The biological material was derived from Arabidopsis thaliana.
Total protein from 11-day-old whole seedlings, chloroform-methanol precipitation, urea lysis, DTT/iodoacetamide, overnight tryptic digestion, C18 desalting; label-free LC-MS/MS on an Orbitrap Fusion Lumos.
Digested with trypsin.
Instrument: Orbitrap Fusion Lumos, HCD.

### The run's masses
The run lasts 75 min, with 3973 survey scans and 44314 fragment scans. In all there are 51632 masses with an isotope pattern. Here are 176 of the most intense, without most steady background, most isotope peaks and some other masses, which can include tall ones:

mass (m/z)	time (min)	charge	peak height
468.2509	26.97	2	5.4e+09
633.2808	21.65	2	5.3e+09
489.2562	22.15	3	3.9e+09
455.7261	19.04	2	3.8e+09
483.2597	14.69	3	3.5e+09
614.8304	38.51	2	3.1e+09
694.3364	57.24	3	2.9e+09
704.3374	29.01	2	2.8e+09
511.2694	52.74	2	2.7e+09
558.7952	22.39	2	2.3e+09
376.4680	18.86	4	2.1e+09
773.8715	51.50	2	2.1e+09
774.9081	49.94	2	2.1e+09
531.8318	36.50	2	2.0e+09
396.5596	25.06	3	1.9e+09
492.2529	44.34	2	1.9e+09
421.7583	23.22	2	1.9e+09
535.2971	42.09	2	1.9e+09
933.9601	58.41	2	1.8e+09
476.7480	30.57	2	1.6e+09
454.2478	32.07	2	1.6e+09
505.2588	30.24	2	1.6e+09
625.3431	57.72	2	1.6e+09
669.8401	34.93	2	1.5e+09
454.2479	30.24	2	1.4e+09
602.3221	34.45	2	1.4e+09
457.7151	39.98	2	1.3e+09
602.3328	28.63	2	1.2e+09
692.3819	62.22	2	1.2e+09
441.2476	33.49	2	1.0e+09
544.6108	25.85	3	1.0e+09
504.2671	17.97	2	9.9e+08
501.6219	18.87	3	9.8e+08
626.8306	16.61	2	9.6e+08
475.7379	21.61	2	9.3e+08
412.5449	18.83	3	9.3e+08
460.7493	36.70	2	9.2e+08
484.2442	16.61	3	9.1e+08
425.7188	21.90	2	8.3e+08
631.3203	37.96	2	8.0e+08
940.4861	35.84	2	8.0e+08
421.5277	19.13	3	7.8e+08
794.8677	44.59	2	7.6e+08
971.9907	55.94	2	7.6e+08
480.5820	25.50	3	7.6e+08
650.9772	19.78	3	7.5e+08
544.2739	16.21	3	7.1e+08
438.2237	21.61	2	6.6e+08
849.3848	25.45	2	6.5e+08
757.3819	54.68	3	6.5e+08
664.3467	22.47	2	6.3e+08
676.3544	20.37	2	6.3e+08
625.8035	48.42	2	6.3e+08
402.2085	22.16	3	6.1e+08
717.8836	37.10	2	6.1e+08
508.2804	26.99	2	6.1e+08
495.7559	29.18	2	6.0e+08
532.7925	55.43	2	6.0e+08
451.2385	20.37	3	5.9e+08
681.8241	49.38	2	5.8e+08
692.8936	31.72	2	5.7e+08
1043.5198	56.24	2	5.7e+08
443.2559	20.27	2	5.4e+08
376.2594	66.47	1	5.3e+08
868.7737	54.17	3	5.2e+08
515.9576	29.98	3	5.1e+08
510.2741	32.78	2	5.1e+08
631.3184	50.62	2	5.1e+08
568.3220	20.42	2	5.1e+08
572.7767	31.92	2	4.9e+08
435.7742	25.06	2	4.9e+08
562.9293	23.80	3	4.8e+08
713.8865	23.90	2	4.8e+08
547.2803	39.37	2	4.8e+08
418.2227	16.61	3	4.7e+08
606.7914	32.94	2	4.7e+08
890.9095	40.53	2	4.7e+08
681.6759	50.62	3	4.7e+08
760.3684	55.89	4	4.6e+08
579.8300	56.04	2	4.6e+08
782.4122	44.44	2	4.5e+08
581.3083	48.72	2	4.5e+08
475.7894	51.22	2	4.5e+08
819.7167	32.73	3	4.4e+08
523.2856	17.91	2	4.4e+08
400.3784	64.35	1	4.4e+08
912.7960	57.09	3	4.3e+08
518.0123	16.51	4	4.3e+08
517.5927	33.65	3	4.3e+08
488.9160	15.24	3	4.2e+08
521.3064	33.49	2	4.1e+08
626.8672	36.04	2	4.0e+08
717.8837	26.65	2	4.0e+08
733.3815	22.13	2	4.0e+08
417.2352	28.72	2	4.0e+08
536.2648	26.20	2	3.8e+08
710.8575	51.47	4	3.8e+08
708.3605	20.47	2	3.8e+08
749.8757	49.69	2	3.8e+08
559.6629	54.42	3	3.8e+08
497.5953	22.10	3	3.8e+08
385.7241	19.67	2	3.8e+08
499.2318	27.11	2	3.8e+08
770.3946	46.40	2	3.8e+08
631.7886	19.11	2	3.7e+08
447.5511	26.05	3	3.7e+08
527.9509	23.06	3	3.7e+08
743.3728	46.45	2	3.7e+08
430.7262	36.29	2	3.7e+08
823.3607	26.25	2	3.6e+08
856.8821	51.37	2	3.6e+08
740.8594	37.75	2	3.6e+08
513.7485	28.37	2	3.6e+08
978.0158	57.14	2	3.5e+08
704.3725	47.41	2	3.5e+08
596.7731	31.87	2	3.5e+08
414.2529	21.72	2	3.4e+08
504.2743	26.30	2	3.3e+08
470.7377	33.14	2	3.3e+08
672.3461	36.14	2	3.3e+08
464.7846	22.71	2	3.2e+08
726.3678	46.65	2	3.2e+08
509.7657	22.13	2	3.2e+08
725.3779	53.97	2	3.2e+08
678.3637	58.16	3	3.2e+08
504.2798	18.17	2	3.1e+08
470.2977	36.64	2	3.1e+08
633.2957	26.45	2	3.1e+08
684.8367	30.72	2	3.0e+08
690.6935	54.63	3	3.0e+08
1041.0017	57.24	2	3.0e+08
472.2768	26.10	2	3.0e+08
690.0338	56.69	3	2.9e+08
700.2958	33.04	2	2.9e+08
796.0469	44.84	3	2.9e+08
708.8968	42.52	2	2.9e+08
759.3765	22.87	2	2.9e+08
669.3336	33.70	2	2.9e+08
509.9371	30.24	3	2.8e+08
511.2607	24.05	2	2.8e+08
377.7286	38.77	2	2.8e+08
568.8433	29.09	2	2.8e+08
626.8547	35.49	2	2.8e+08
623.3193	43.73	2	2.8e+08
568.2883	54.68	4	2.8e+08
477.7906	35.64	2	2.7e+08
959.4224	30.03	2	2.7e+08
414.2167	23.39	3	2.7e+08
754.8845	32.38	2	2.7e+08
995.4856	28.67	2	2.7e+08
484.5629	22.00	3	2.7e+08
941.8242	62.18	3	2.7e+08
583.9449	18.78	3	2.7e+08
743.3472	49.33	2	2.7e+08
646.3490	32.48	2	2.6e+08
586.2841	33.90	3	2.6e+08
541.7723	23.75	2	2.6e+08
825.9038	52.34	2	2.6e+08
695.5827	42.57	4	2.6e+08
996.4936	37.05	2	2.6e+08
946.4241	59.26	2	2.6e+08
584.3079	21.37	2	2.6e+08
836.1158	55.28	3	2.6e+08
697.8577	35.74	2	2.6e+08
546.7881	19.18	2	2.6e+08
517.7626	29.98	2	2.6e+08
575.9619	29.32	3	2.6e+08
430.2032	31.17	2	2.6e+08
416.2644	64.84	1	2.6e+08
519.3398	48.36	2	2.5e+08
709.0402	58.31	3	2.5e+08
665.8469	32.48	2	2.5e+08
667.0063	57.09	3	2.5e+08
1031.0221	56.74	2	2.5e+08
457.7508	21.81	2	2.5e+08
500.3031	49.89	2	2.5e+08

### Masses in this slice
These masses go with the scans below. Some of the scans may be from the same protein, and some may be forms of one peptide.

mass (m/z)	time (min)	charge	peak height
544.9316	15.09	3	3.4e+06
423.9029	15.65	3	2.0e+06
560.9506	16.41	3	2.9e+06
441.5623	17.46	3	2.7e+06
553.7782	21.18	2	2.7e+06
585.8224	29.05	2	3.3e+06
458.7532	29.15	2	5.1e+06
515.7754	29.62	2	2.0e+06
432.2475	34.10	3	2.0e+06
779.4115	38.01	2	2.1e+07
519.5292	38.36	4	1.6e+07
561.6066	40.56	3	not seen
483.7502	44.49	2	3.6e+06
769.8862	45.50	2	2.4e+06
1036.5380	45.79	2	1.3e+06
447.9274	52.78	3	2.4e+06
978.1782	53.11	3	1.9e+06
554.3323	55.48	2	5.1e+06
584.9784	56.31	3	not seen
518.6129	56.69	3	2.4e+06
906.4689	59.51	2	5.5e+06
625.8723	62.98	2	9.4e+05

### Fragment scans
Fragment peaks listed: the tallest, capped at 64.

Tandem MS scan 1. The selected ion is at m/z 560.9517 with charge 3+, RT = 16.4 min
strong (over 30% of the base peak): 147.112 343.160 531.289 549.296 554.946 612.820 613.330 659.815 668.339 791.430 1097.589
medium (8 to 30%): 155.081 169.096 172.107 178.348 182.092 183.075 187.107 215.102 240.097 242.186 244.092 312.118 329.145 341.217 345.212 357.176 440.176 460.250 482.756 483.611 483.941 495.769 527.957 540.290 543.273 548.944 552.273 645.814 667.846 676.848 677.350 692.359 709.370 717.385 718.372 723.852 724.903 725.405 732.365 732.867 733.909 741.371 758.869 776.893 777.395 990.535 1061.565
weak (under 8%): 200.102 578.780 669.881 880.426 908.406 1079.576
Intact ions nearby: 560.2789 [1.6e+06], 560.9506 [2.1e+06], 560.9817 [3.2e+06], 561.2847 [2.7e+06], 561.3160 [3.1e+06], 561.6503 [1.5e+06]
Peaks accounted for: y1 = 147.112; a2 = 172.107; b2-H2O = 182.092; b2-NH3 = 183.075; b2 = 200.102; b3-NH3 = 312.118; b3 = 329.145; y3 = 345.212; b4-NH3 = 440.176; y8++ = 460.250; y9++ = 495.769; y10++ = 531.289; precursor-H2O+++ = 554.946; y11++ = 612.820; b12-H2O++ = 659.815; y12-H2O++ = 667.846; y12-NH3++ = 668.339; y12++ = 676.848; y12++ isotope = 677.350; y6 = 692.359; y13-H2O++ = 732.365; y13-H2O++ isotope = 732.867; y13++ = 741.371; y14++ = 776.893; y14++ isotope = 777.395; y9 = 990.535; y10 = 1061.565
Suggested sequence: QAEQYAAARPSYPTK - near certain

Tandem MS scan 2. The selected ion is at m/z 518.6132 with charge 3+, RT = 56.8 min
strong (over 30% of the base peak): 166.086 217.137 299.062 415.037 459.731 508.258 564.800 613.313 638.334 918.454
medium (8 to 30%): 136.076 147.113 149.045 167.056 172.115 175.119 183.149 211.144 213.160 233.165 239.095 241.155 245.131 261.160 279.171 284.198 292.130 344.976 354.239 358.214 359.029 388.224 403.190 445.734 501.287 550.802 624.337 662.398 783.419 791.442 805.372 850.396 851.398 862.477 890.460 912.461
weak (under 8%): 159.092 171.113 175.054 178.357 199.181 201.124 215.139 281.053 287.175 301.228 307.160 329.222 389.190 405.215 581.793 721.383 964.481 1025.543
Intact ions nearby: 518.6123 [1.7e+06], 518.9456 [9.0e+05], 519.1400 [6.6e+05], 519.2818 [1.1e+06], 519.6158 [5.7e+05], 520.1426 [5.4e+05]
Peaks accounted for: y1 = 166.086; y2-H2O = 261.160; y2 = 279.171; internal PIF = 358.214; b9++ = 403.190; b10++ = 459.731; b11++ = 508.258; b12++ = 564.800; b13++ = 638.334; b9 = 805.372; a10 = 890.460; b10 = 918.454
Suggested sequence: GDGGGRPHALPIFLF - very likely

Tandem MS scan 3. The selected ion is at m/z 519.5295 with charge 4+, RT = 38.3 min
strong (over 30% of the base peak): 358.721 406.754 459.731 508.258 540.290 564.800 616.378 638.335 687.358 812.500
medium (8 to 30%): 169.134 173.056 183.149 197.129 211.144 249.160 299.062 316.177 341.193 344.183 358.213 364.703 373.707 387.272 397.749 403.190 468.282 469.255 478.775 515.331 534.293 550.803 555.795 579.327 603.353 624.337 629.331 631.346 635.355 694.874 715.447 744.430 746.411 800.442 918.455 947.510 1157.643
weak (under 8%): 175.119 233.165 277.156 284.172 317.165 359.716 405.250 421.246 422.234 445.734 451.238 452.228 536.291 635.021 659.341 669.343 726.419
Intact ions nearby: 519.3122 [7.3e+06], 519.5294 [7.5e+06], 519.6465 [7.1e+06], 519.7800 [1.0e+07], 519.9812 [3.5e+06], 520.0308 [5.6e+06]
Compared with scan 2, this peptide measures about 521.27 Da heavier. Recurring here: scan 2's b9++, b10, b10++, b11++, b12++ and b13++. Shifted by that mass: that scan's y1 to 687.358 (y6 here), y2 to 800.442 (y7 here).
Peaks accounted for: b2 = 173.056; y2 = 284.172; y3 = 341.193; y6++ = 344.183; internal PIF = 358.213; b9++ = 403.190; y4-H2O = 451.238; y4-NH3 = 452.228; b10++ = 459.731; y4 = 469.255; b11++ = 508.258; b16+++ = 536.291; y5 = 540.290; b12-H2O++ = 555.795; b12++ = 564.800; y10++ = 579.327; b13-H2O++ = 629.331; y18+++ = 635.021; y18+++ isotope = 635.355; b13++ = 638.335; y6 = 687.358; b14++ = 694.874; y7 = 800.442; b10 = 918.455; y8 = 947.510; y10 = 1157.643
Suggested sequence: GDGGGRPHALPIFLFAQGHK - near certain
Likely co-fragmented peptide: LYKEPIPVTQLVR (3+), giving y1 = 175.119; b2 = 277.156; y3 = 387.272; b3 = 405.250; y4 = 515.331; b4 = 534.293; y5 = 616.378; b5 = 631.346; y6 = 715.447; b6 = 744.430; y7 = 812.500

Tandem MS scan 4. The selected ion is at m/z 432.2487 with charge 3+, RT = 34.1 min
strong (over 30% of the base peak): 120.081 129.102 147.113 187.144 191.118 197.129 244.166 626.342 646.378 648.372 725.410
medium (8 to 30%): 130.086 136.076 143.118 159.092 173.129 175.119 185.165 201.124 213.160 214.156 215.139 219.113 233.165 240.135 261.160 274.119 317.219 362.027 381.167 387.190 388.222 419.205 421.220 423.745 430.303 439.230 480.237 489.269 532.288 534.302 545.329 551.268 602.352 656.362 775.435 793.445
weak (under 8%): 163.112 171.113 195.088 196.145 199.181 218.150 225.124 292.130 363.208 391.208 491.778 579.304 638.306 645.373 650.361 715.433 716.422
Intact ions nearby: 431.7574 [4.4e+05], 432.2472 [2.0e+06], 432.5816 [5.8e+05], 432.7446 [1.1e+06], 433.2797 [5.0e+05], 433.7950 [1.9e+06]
Peaks accounted for: y1-H2O = 129.102; y1-NH3 = 130.086; y1 = 147.113; immonium W = 159.092; a2 = 214.156; b2-NH3 = 225.124; y6++ = 363.208; b5-H2O = 439.230; y9++ = 491.778; y5 = 626.342; y6 = 725.410
Suggested sequence: QLAGSIVGHWVK - very likely

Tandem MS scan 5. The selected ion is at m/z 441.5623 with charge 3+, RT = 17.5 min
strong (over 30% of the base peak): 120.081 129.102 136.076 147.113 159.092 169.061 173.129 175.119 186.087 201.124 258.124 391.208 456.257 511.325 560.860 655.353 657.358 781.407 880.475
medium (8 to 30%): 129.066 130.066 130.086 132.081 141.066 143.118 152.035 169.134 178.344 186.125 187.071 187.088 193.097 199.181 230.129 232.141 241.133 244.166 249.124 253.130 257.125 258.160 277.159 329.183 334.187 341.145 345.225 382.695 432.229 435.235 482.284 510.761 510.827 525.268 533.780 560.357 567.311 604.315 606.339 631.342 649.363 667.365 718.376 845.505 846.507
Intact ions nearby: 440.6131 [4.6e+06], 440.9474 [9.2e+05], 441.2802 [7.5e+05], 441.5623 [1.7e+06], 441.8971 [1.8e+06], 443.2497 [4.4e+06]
Peaks accounted for: immonium W = 159.092; b2-NH3 = 169.061; y1 = 175.119; b2 = 186.087; y2 = 232.141; b3 = 257.125; y6++ = 334.187; y3 = 345.225; y7-NH3++ = 382.695; y7++ = 391.208; y8-NH3++ = 432.229; y4 = 482.284; y9-NH3++ = 525.268; y9++ = 533.780; y6 = 667.365; y7 = 781.407; y8 = 880.475
Suggested sequence: GQAWVNGQHIGR - near certain

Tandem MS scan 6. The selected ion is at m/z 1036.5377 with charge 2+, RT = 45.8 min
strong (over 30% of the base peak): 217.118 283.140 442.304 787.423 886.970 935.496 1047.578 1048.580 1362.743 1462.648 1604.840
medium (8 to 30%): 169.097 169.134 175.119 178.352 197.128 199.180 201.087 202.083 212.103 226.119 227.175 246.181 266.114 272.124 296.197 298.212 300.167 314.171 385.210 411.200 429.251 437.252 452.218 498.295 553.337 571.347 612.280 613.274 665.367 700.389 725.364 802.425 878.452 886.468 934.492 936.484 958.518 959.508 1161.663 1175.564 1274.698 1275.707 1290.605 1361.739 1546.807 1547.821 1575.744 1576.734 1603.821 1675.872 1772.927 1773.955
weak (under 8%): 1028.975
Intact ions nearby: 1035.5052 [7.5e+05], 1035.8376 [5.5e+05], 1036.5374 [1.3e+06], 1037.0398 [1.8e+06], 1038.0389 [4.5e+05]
Peaks accounted for: b2-H2O = 169.097; internal PAG = 226.119; y2 = 246.181; b3-H2O = 283.140; internal PVV = 296.197; internal PAGGQ = 411.200; y4 = 442.304; b5-NH3 = 452.218; y5-H2O = 553.337; y5 = 571.347; y6 = 700.389; y7 = 787.423; y15++ = 802.425; y17++ = 886.468; y8 = 934.492; y9 = 1047.578; y9 isotope = 1048.580; y11 = 1274.698; y12 = 1361.739; y14 = 1546.807; y15 = 1603.821
Suggested sequence: VSNPAGGQSNILFSEEPVVK - near certain

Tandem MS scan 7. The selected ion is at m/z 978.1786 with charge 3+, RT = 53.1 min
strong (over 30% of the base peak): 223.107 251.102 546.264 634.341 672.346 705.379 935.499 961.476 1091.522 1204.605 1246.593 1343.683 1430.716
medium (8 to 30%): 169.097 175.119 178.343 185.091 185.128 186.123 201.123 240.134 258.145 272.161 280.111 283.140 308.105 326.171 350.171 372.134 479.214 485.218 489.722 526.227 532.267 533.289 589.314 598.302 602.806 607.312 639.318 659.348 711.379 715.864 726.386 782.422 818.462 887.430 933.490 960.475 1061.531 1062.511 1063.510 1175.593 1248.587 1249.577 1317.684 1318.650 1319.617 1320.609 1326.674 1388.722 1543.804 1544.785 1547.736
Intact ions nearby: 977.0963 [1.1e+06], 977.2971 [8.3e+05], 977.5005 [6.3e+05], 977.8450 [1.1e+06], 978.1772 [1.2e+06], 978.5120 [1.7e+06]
Peaks accounted for: internal PA = 169.097; internal SP = 185.091; internal LA = 185.128; internal IS = 201.123; a2 = 223.107; b2 = 251.102; y5-H2O++ = 258.145; internal AIS = 272.161; internal PAN = 283.140; b3 = 350.171; internal PNC[Carbamidomethyl] = 372.134; b4 = 479.214; internal PNC[Carbamidomethyl]I = 485.218; b8++ = 489.722; internal PANQD = 526.227; y5 = 533.289; b9++ = 546.264; internal PNC[Carbamidomethyl]II = 598.302; b10++ = 602.806; b5 = 607.312; y6 = 634.341; b11++ = 659.348; y13++ = 672.346; y7 = 705.379; y14++ = 715.864; y8 = 818.462; y9 = 933.490; b9 = 1091.522; y11 = 1175.593; b10 = 1204.605; b11 = 1317.684; y13 = 1343.683; b12 = 1388.722; y14 = 1430.716; y15 = 1543.804
Suggested sequence: SYVEKPNC[Carbamidomethyl]IILAISPANQDIATSDAIK as its M+1 isotope - very likely

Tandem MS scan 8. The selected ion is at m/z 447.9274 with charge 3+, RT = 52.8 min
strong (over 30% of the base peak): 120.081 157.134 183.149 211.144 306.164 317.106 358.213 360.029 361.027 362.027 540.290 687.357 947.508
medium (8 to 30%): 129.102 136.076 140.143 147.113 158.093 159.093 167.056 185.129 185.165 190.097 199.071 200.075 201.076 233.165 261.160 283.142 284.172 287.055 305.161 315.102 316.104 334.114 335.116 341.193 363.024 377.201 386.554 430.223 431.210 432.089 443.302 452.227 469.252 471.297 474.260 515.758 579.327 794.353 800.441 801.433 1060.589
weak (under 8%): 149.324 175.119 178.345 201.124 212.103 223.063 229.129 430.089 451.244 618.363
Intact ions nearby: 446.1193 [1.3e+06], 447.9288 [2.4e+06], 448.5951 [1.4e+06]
Relative to scan 3, this peptide measures about 733.33 Da lighter. Recurring here: that scan's y2, y3, y4, y5, y6, y7, y8 and y10++. Shifted by that mass: scan 3's b10 to 185.129 (b2 here).
Peaks accounted for: immonium F = 120.081; y1-H2O = 129.102; y1 = 147.113; a2 = 157.134; b2 = 185.129; y2 = 284.172; y3 = 341.193; internal PIF = 358.213; y10+++ = 386.554; y4-H2O = 451.244; y4-NH3 = 452.227; y4 = 469.252; internal LPIF = 471.297; y8++ = 474.260; y5 = 540.290; y10++ = 579.327; internal PIFLF = 618.363; y6 = 687.357; y7 = 800.441; y8 = 947.508; y9 = 1060.589
Suggested sequence: ALPIFLFAQGHK - near certain

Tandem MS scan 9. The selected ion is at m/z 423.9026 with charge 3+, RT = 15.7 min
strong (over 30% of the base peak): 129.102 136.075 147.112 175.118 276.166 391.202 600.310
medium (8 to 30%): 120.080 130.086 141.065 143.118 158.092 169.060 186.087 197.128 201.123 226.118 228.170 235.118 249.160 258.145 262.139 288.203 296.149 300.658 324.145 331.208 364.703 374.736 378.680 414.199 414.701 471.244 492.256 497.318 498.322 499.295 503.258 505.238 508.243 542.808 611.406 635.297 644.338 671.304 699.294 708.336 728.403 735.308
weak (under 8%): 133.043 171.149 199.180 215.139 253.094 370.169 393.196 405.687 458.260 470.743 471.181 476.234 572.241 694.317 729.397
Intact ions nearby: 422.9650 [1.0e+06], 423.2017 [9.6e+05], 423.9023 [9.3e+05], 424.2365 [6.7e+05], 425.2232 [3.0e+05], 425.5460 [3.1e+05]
Peaks accounted for: a2 = 158.092; b2-NH3 = 169.060; y1 = 175.118; b2 = 186.087; internal SGL = 258.145; y6++ = 300.658; y3 = 331.208; y7++ = 364.703; y10++ = 499.295; y5 = 503.258; y11++ = 542.808; y6 = 600.310; y7 = 728.403
Suggested sequence: ANSGLVKPGDVGR - near certain

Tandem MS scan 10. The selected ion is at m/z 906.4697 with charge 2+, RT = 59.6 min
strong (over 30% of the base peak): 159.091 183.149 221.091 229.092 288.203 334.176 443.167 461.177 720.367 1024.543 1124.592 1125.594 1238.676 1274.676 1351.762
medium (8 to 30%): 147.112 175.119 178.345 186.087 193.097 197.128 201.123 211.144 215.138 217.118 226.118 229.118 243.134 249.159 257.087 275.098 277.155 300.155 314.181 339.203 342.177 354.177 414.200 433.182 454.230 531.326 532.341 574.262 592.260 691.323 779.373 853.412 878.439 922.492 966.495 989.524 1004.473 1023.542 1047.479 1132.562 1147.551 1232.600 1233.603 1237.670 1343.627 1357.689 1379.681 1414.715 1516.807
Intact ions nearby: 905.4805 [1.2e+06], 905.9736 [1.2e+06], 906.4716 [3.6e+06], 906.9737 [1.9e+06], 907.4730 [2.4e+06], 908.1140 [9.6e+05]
Peaks accounted for: y1 = 147.112; a2 = 193.097; b2 = 221.091; b3 = 334.176; y7 = 853.412; y8 = 966.495; y12 = 1379.681
Suggested sequence: GYLVNDAIIFEAEMVK - very likely

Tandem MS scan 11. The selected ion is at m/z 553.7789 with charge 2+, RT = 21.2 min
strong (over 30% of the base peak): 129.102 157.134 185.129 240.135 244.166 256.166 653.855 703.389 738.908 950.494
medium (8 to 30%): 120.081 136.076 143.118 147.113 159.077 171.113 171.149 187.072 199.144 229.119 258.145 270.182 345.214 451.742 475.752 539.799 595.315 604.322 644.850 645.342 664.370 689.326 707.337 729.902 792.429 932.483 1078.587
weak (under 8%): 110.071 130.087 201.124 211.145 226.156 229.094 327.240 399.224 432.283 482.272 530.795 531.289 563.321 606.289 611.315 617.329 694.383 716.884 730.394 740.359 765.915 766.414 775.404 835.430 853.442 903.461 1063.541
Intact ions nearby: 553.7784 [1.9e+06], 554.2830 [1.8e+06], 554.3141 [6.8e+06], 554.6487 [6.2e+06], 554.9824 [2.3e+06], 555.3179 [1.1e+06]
Peaks accounted for: y1-H2O = 129.102; y1-NH3 = 130.087; y1 = 147.113; a2 = 159.077; b2 = 187.072; y4 = 432.283; y8-H2O++ = 451.742; y5 = 563.321; y6 = 664.370; y7-NH3 = 775.404; y7 = 792.429; y8-NH3 = 903.461
Suggested sequence: DAQQTMTALK - very likely
Likely co-fragmented peptide: ALAVVEKPIEEHTPK (3+), giving b2 = 185.129; y2 = 244.166; b3 = 256.166; y3 = 345.214; y4 = 482.272; y5 = 611.315; y6 = 740.359; y7 = 853.442; y8 = 950.494; y9 = 1078.587

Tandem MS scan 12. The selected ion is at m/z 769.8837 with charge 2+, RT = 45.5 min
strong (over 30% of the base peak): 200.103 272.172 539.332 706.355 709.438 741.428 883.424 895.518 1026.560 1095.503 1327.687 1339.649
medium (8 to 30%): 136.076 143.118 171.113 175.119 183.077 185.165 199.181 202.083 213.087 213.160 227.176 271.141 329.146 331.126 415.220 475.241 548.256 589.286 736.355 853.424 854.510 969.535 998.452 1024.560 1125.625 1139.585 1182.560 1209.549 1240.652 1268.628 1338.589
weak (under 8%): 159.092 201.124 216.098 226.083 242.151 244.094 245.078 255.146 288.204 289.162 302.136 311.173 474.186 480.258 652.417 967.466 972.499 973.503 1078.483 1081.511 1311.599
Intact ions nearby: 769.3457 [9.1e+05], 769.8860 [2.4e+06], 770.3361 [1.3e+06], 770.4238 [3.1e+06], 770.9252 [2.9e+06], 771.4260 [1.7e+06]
Peaks accounted for: immonium W = 159.092; y1 = 175.119; b2-NH3 = 183.077; b2 = 200.103; y2-NH3 = 255.146; b3 = 271.141; y2 = 272.172; internal QAE = 329.146; y5 = 539.332; y6 = 652.417; y7 = 709.438; y8 = 895.518; y9 = 1024.560; y10 = 1139.585; y11 = 1268.628
Suggested sequence: AQAEDEWGLPAVPR - near certain
Likely co-fragmented peptide: VLSDVGDIPVQEIR (2+), giving b2 = 213.160; y2 = 288.204; b4 = 415.220; y6 = 741.428; y7 = 854.510; y8 = 969.535; y9 = 1026.560; y10 = 1125.625; y11 = 1240.652; y12 = 1327.687

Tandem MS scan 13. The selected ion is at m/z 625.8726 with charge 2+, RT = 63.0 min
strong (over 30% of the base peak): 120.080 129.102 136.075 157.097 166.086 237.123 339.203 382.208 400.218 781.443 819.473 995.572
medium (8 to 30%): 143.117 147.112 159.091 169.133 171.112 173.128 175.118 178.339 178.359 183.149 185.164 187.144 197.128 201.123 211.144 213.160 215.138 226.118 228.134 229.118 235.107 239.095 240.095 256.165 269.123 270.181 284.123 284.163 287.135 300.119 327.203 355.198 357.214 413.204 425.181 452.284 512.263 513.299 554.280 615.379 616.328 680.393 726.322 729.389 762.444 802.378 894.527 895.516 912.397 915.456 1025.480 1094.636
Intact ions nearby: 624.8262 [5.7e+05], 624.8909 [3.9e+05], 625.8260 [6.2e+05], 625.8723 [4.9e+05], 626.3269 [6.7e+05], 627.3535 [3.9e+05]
Peaks accounted for: immonium F = 120.080; a1 = 129.102; y1 = 147.112; b1 = 157.097; b2 = 256.165; b3-H2O = 339.203; b3 = 357.214; b4-H2O = 452.284; y6 = 680.393; y7 = 781.443; y8 = 894.527; y9 = 995.572; y10 = 1094.636
Suggested sequence: [Carbamyl]-IVTITSFSVIK - very likely

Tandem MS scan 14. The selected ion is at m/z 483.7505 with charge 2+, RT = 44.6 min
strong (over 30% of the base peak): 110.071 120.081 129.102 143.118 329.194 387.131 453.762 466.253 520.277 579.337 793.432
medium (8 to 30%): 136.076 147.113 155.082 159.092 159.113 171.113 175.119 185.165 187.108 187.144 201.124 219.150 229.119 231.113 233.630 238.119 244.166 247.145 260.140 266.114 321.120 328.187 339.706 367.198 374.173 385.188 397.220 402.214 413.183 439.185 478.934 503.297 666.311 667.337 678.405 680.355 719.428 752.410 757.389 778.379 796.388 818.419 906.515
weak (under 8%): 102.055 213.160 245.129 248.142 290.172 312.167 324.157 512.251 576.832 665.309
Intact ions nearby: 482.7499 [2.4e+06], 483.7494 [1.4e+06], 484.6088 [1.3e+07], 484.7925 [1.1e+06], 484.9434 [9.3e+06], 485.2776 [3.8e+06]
Peaks accounted for: immonium E = 102.055; immonium F = 120.081; y1-H2O = 129.102; a2 = 143.118; y1 = 147.113; b2 = 171.113; internal EFP = 374.173; y4 = 520.277; y6-H2O = 778.379; y6 = 796.388
Suggested sequence: GIEFPFEK - near certain

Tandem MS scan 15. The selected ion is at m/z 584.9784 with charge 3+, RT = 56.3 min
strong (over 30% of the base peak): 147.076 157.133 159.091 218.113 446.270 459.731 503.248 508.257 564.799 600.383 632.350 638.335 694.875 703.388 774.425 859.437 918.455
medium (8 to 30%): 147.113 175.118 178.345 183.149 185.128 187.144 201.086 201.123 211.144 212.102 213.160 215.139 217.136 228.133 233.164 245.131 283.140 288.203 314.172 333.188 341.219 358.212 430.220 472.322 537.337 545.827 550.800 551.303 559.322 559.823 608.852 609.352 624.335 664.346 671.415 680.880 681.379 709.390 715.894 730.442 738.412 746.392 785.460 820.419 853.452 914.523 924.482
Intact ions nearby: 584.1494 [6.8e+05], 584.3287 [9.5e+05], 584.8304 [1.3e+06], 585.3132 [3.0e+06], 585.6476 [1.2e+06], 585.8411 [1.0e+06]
Relative to scan 2, this peptide measures about 199.10 Da heavier. The peaks in common include that scan's b10, b10++, b11++, b12++ and b13++.
Peaks accounted for: y1 = 147.076; y2-NH3 = 201.086; y2 = 218.113; internal PIF = 358.212; b10++ = 459.731; b11++ = 508.257; b12++ = 564.799; b13++ = 638.335; b14++ = 694.875; y6 = 738.412; b10 = 918.455
Suggested sequence: GDGGGRPHALPIFLFAQ - very likely

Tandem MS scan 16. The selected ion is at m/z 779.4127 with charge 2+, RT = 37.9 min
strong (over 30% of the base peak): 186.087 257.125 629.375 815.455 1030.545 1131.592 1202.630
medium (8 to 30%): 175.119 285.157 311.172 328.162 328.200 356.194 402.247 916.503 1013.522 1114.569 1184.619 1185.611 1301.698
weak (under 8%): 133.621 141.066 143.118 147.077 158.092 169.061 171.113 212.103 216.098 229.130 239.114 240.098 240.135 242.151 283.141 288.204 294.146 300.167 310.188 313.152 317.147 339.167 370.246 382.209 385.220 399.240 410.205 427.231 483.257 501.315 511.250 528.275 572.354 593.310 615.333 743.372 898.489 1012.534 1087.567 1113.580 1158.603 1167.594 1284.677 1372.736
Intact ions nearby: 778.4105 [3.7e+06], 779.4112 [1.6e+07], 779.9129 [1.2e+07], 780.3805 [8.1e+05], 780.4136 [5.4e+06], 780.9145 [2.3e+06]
Peaks accounted for: internal AV-CO = 143.118; a2 = 158.092; b2-NH3 = 169.061; internal AV = 171.113; y1 = 175.119; b2 = 186.087; internal TN = 216.098; a3 = 229.130; b3-H2O = 239.114; b3-NH3 = 240.098; internal AVA = 242.151; b3 = 257.125; internal NAV = 285.157; y2 = 288.204; internal TNT = 317.147; a4 = 328.200; b4-NH3 = 339.167; b4 = 356.194; y3-NH3 = 385.220; y3 = 402.247; b5-NH3 = 410.205; b5 = 427.231; y4 = 501.315; b6-NH3 = 511.250; b6 = 528.275; y5 = 572.354; y11-NH3++ = 593.310; y6 = 629.375; b8 = 743.372; y7 = 815.455; y8-H2O = 898.489; y8 = 916.503; y9-H2O = 1012.534; y9-NH3 = 1013.522; y9 = 1030.545; y10-H2O = 1113.580; y10-NH3 = 1114.569; y10 = 1131.592; y11-H2O = 1184.619; y11-NH3 = 1185.611; y11 = 1202.630; y12-NH3 = 1284.677; y12 = 1301.698; y13 = 1372.736
Suggested sequence: ANAVATNTWGAVNLR - near certain

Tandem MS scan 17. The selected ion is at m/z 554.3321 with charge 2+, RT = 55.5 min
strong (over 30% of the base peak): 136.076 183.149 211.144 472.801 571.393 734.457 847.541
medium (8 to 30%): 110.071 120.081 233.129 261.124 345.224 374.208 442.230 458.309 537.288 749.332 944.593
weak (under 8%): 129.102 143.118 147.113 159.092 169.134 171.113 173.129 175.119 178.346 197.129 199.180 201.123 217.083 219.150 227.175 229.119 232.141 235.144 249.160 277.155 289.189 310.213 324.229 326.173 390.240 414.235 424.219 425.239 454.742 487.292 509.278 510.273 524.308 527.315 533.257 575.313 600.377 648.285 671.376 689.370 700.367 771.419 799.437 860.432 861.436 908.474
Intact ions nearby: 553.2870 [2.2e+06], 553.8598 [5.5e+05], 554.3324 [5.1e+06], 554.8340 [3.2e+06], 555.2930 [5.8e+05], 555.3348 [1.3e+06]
Peaks accounted for: immonium Y = 136.076; internal IG-CO = 143.118; internal IG = 171.113; y1 = 175.119; internal PI-CO = 183.149; internal LL-CO = 199.180; internal PI = 211.144; internal LL = 227.175; y2 = 232.141; a2 = 233.129; internal IY-CO = 249.160; b2 = 261.124; internal IY = 277.155; y3 = 345.224; b3 = 374.208; internal IYL = 390.240; y4 = 458.309; y8++ = 472.801; internal PIYL = 487.292; y5 = 571.393; internal PIYLL = 600.377; y6 = 734.457; y7 = 847.541; y8 = 944.593
Suggested sequence: YPIYLLIGR - near certain

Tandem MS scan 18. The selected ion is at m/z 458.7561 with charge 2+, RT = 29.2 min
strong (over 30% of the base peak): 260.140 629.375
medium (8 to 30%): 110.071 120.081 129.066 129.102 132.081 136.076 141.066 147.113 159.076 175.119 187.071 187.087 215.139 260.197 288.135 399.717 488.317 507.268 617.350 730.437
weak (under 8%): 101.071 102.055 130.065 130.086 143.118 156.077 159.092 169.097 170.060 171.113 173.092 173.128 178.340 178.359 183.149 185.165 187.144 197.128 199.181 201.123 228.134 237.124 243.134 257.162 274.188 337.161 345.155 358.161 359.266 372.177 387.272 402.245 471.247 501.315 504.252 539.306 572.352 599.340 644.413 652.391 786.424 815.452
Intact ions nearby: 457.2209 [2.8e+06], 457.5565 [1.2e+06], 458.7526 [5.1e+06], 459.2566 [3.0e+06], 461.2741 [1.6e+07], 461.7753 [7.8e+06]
Compared with scan 16, the neutral mass is about 641.31 Da lighter. Shared peaks include that scan's y1, y3, y4, y5, y6 and y7.
Peaks accounted for: immonium W = 159.092; y1 = 175.119; internal GAV = 228.134; a2 = 260.140; b2 = 288.135; b3 = 345.155; y7-NH3++ = 399.717; y3 = 402.245; y4 = 501.315; y5 = 572.352; y6 = 629.375; y7 = 815.452
Suggested sequence: TWGAVNLR - very likely

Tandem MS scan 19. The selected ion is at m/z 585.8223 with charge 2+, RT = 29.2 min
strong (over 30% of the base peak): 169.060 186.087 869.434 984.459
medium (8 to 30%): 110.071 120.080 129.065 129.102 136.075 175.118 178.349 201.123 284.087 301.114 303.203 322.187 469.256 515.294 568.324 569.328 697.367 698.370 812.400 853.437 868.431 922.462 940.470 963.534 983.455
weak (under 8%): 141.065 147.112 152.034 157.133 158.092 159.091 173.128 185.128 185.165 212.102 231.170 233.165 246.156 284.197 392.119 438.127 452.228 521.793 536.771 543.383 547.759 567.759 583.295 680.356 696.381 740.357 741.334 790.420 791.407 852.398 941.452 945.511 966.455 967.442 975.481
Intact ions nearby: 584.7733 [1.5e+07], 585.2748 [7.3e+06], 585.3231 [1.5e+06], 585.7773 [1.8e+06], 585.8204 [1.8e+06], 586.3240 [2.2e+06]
Peaks accounted for: y2 = 231.170; b8 = 740.357; y8 = 791.407; b9 = 853.437; b10-H2O = 922.462; b10 = 940.470
Suggested sequence: KPPGGESSISLV - very likely
Likely co-fragmented peptide: GQDGNEVFFR (2+), giving y1 = 175.118; b2 = 186.087; b3 = 301.114; y2 = 322.187; y3 = 469.256; y4 = 568.324; y5 = 697.367; y7 = 868.431; y8 = 983.455

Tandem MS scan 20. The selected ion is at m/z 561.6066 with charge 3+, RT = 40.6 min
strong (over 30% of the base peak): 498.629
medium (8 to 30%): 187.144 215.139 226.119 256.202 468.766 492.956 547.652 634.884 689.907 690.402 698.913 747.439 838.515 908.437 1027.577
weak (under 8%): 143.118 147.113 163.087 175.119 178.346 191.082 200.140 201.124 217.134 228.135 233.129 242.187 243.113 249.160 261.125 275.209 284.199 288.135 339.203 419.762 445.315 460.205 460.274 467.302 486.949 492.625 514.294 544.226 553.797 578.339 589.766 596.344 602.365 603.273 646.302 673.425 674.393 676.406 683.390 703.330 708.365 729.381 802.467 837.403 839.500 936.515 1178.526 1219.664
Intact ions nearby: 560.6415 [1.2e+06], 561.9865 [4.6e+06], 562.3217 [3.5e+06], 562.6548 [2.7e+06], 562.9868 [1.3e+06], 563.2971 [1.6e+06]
Peaks accounted for: y1 = 175.119; y3-NH3++ = 200.140; a2 = 249.160; y9++ = 589.766; y5 = 602.365; y10++ = 646.302; y11++ = 703.330; y9 = 1178.526
Suggested sequence: YINIDDC[Carbamidomethyl]WGELKR as its M+1 isotope - likely

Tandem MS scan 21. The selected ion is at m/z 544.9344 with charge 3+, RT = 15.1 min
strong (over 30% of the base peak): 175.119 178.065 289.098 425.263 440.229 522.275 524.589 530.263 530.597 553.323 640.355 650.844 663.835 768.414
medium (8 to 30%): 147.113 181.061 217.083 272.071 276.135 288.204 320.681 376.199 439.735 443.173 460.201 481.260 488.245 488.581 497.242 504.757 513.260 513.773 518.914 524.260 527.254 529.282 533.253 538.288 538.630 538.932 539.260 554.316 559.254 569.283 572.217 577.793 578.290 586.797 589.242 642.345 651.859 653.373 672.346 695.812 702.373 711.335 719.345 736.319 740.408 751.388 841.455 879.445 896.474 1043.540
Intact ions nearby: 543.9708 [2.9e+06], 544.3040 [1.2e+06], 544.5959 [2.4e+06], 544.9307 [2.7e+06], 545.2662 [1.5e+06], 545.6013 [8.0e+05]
Peaks accounted for: y1 = 147.113; y4 = 527.254; precursor-H2O+++ = 538.932; precursor-NH3+++ = 539.260
Suggested sequence: GEADKIYTVEHNEK - toss-up

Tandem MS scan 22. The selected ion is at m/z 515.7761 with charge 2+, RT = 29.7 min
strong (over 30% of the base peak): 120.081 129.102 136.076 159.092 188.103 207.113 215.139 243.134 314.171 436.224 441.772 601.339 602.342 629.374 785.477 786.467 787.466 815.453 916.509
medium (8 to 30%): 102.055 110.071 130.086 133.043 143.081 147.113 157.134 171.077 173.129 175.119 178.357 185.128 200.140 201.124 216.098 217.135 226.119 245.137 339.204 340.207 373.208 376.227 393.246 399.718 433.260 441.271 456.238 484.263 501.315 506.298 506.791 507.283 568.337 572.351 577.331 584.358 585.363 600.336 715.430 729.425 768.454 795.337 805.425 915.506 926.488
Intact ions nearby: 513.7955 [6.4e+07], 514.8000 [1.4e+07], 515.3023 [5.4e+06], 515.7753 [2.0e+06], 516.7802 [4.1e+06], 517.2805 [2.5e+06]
Relative to scan 18, this peptide measures about 114.04 Da heavier. The peaks in common include scan 18's y1, y4, y5, y6 and y7.
Peaks accounted for: immonium W = 159.092; y1 = 175.119; a2 = 188.103; b2 = 216.098; y7-NH3++ = 399.718; y4 = 501.315; y5 = 572.351; y6 = 629.374; y7 = 815.453; y8 = 916.509
Suggested sequence: NTWGAVNLR - near certain

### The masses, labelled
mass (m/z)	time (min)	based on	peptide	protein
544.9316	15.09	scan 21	GEADKIYTVEHNEK (uncertain)	BGAL9, if the peptide is right
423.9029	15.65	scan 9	ANSGLVKPGDVGR	CRR42
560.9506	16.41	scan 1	QAEQYAAARPSYPTK	hypothetical protein (A0A178VRY6)
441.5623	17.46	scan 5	GQAWVNGQHIGR	BGAL9
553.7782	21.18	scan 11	DAQQTMTALK	VPS60-2 (or a close relative)
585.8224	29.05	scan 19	KPPGGESSISLV	DUF4057 domain-containing protein (A0A384LD95)
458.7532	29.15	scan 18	TWGAVNLR	TRAF-like family protein (A0A1P8BA53)
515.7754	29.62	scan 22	NTWGAVNLR	TRAF-like family protein (A0A1P8BA53)
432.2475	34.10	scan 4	QLAGSIVGHWVK	BGAL9
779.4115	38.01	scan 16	ANAVATNTWGAVNLR	TRAF-like family protein (A0A1P8BA53)
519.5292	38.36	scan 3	GDGGGRPHALPIFLFAQGHK	TRAF-like family protein (A0A1P8BA53)
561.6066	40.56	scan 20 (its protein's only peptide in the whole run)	YINIDDC[Carbamidomethyl]WGELKR as its M+1 isotope (uncertain)	AGAL2, if the peptide is right (rests on one peptide)
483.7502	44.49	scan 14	GIEFPFEK	hypothetical protein (A0A178VRY6)
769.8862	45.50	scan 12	AQAEDEWGLPAVPR	VPS60-2
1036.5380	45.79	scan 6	VSNPAGGQSNILFSEEPVVK	DUF4057 domain-containing protein (A0A384LD95)
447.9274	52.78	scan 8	ALPIFLFAQGHK	TRAF-like family protein (A0A1P8BA53)
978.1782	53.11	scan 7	SYVEKPNC[Carbamidomethyl]IILAISPANQDIATSDAIK as its M+1 isotope	-
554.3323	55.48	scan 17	YPIYLLIGR	hypothetical protein (A0A178VRY6)
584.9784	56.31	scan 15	GDGGGRPHALPIFLFAQ	TRAF-like family protein (A0A1P8BA53)
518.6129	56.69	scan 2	GDGGGRPHALPIFLF	TRAF-like family protein (A0A1P8BA53)
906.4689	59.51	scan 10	GYLVNDAIIFEAEMVK	TRAF-like family protein (A0A1P8BA53)
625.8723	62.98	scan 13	[Carbamyl]-IVTITSFSVIK	TRAF-like family protein (A0A1P8BA53)

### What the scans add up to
- Scans 1, 14 and 17: 3 peptides of hypothetical protein (At2g41380, A0A178VRY6). These scans cover residues 8-22, 176-183 and 255-263 of its 269 residues.
- Scans 2, 3, 8, 10, 13, 15, 16, 18 and 22: 9 peptides of TRAF-like family protein (At5g26280, A0A1P8BA53). These scans cover residues 82-92, 268-302 and 345-360 of its 369 residues.
- Scans 4 and 5: 2 peptides of Beta-galactosidase 9 (BGAL9, Q9SCV3). These scans cover residues 546-557 and 677-688 of its 887 residues. Scan 21 may belong here too.
- Scans 6 and 19: 2 peptides of DUF4057 domain-containing protein (At4g39860, A0A384LD95). These scans cover residues 207-226 and 288-299 of its 299 residues.
- Scans 11 and 12: 2 peptides of Vacuolar protein sorting-associated protein 60.2 (VPS60-2, Q9FMC5). These scans cover residues 101-110 and 217-230 of its 235 residues. 1 of the peptides could also come from a close relative.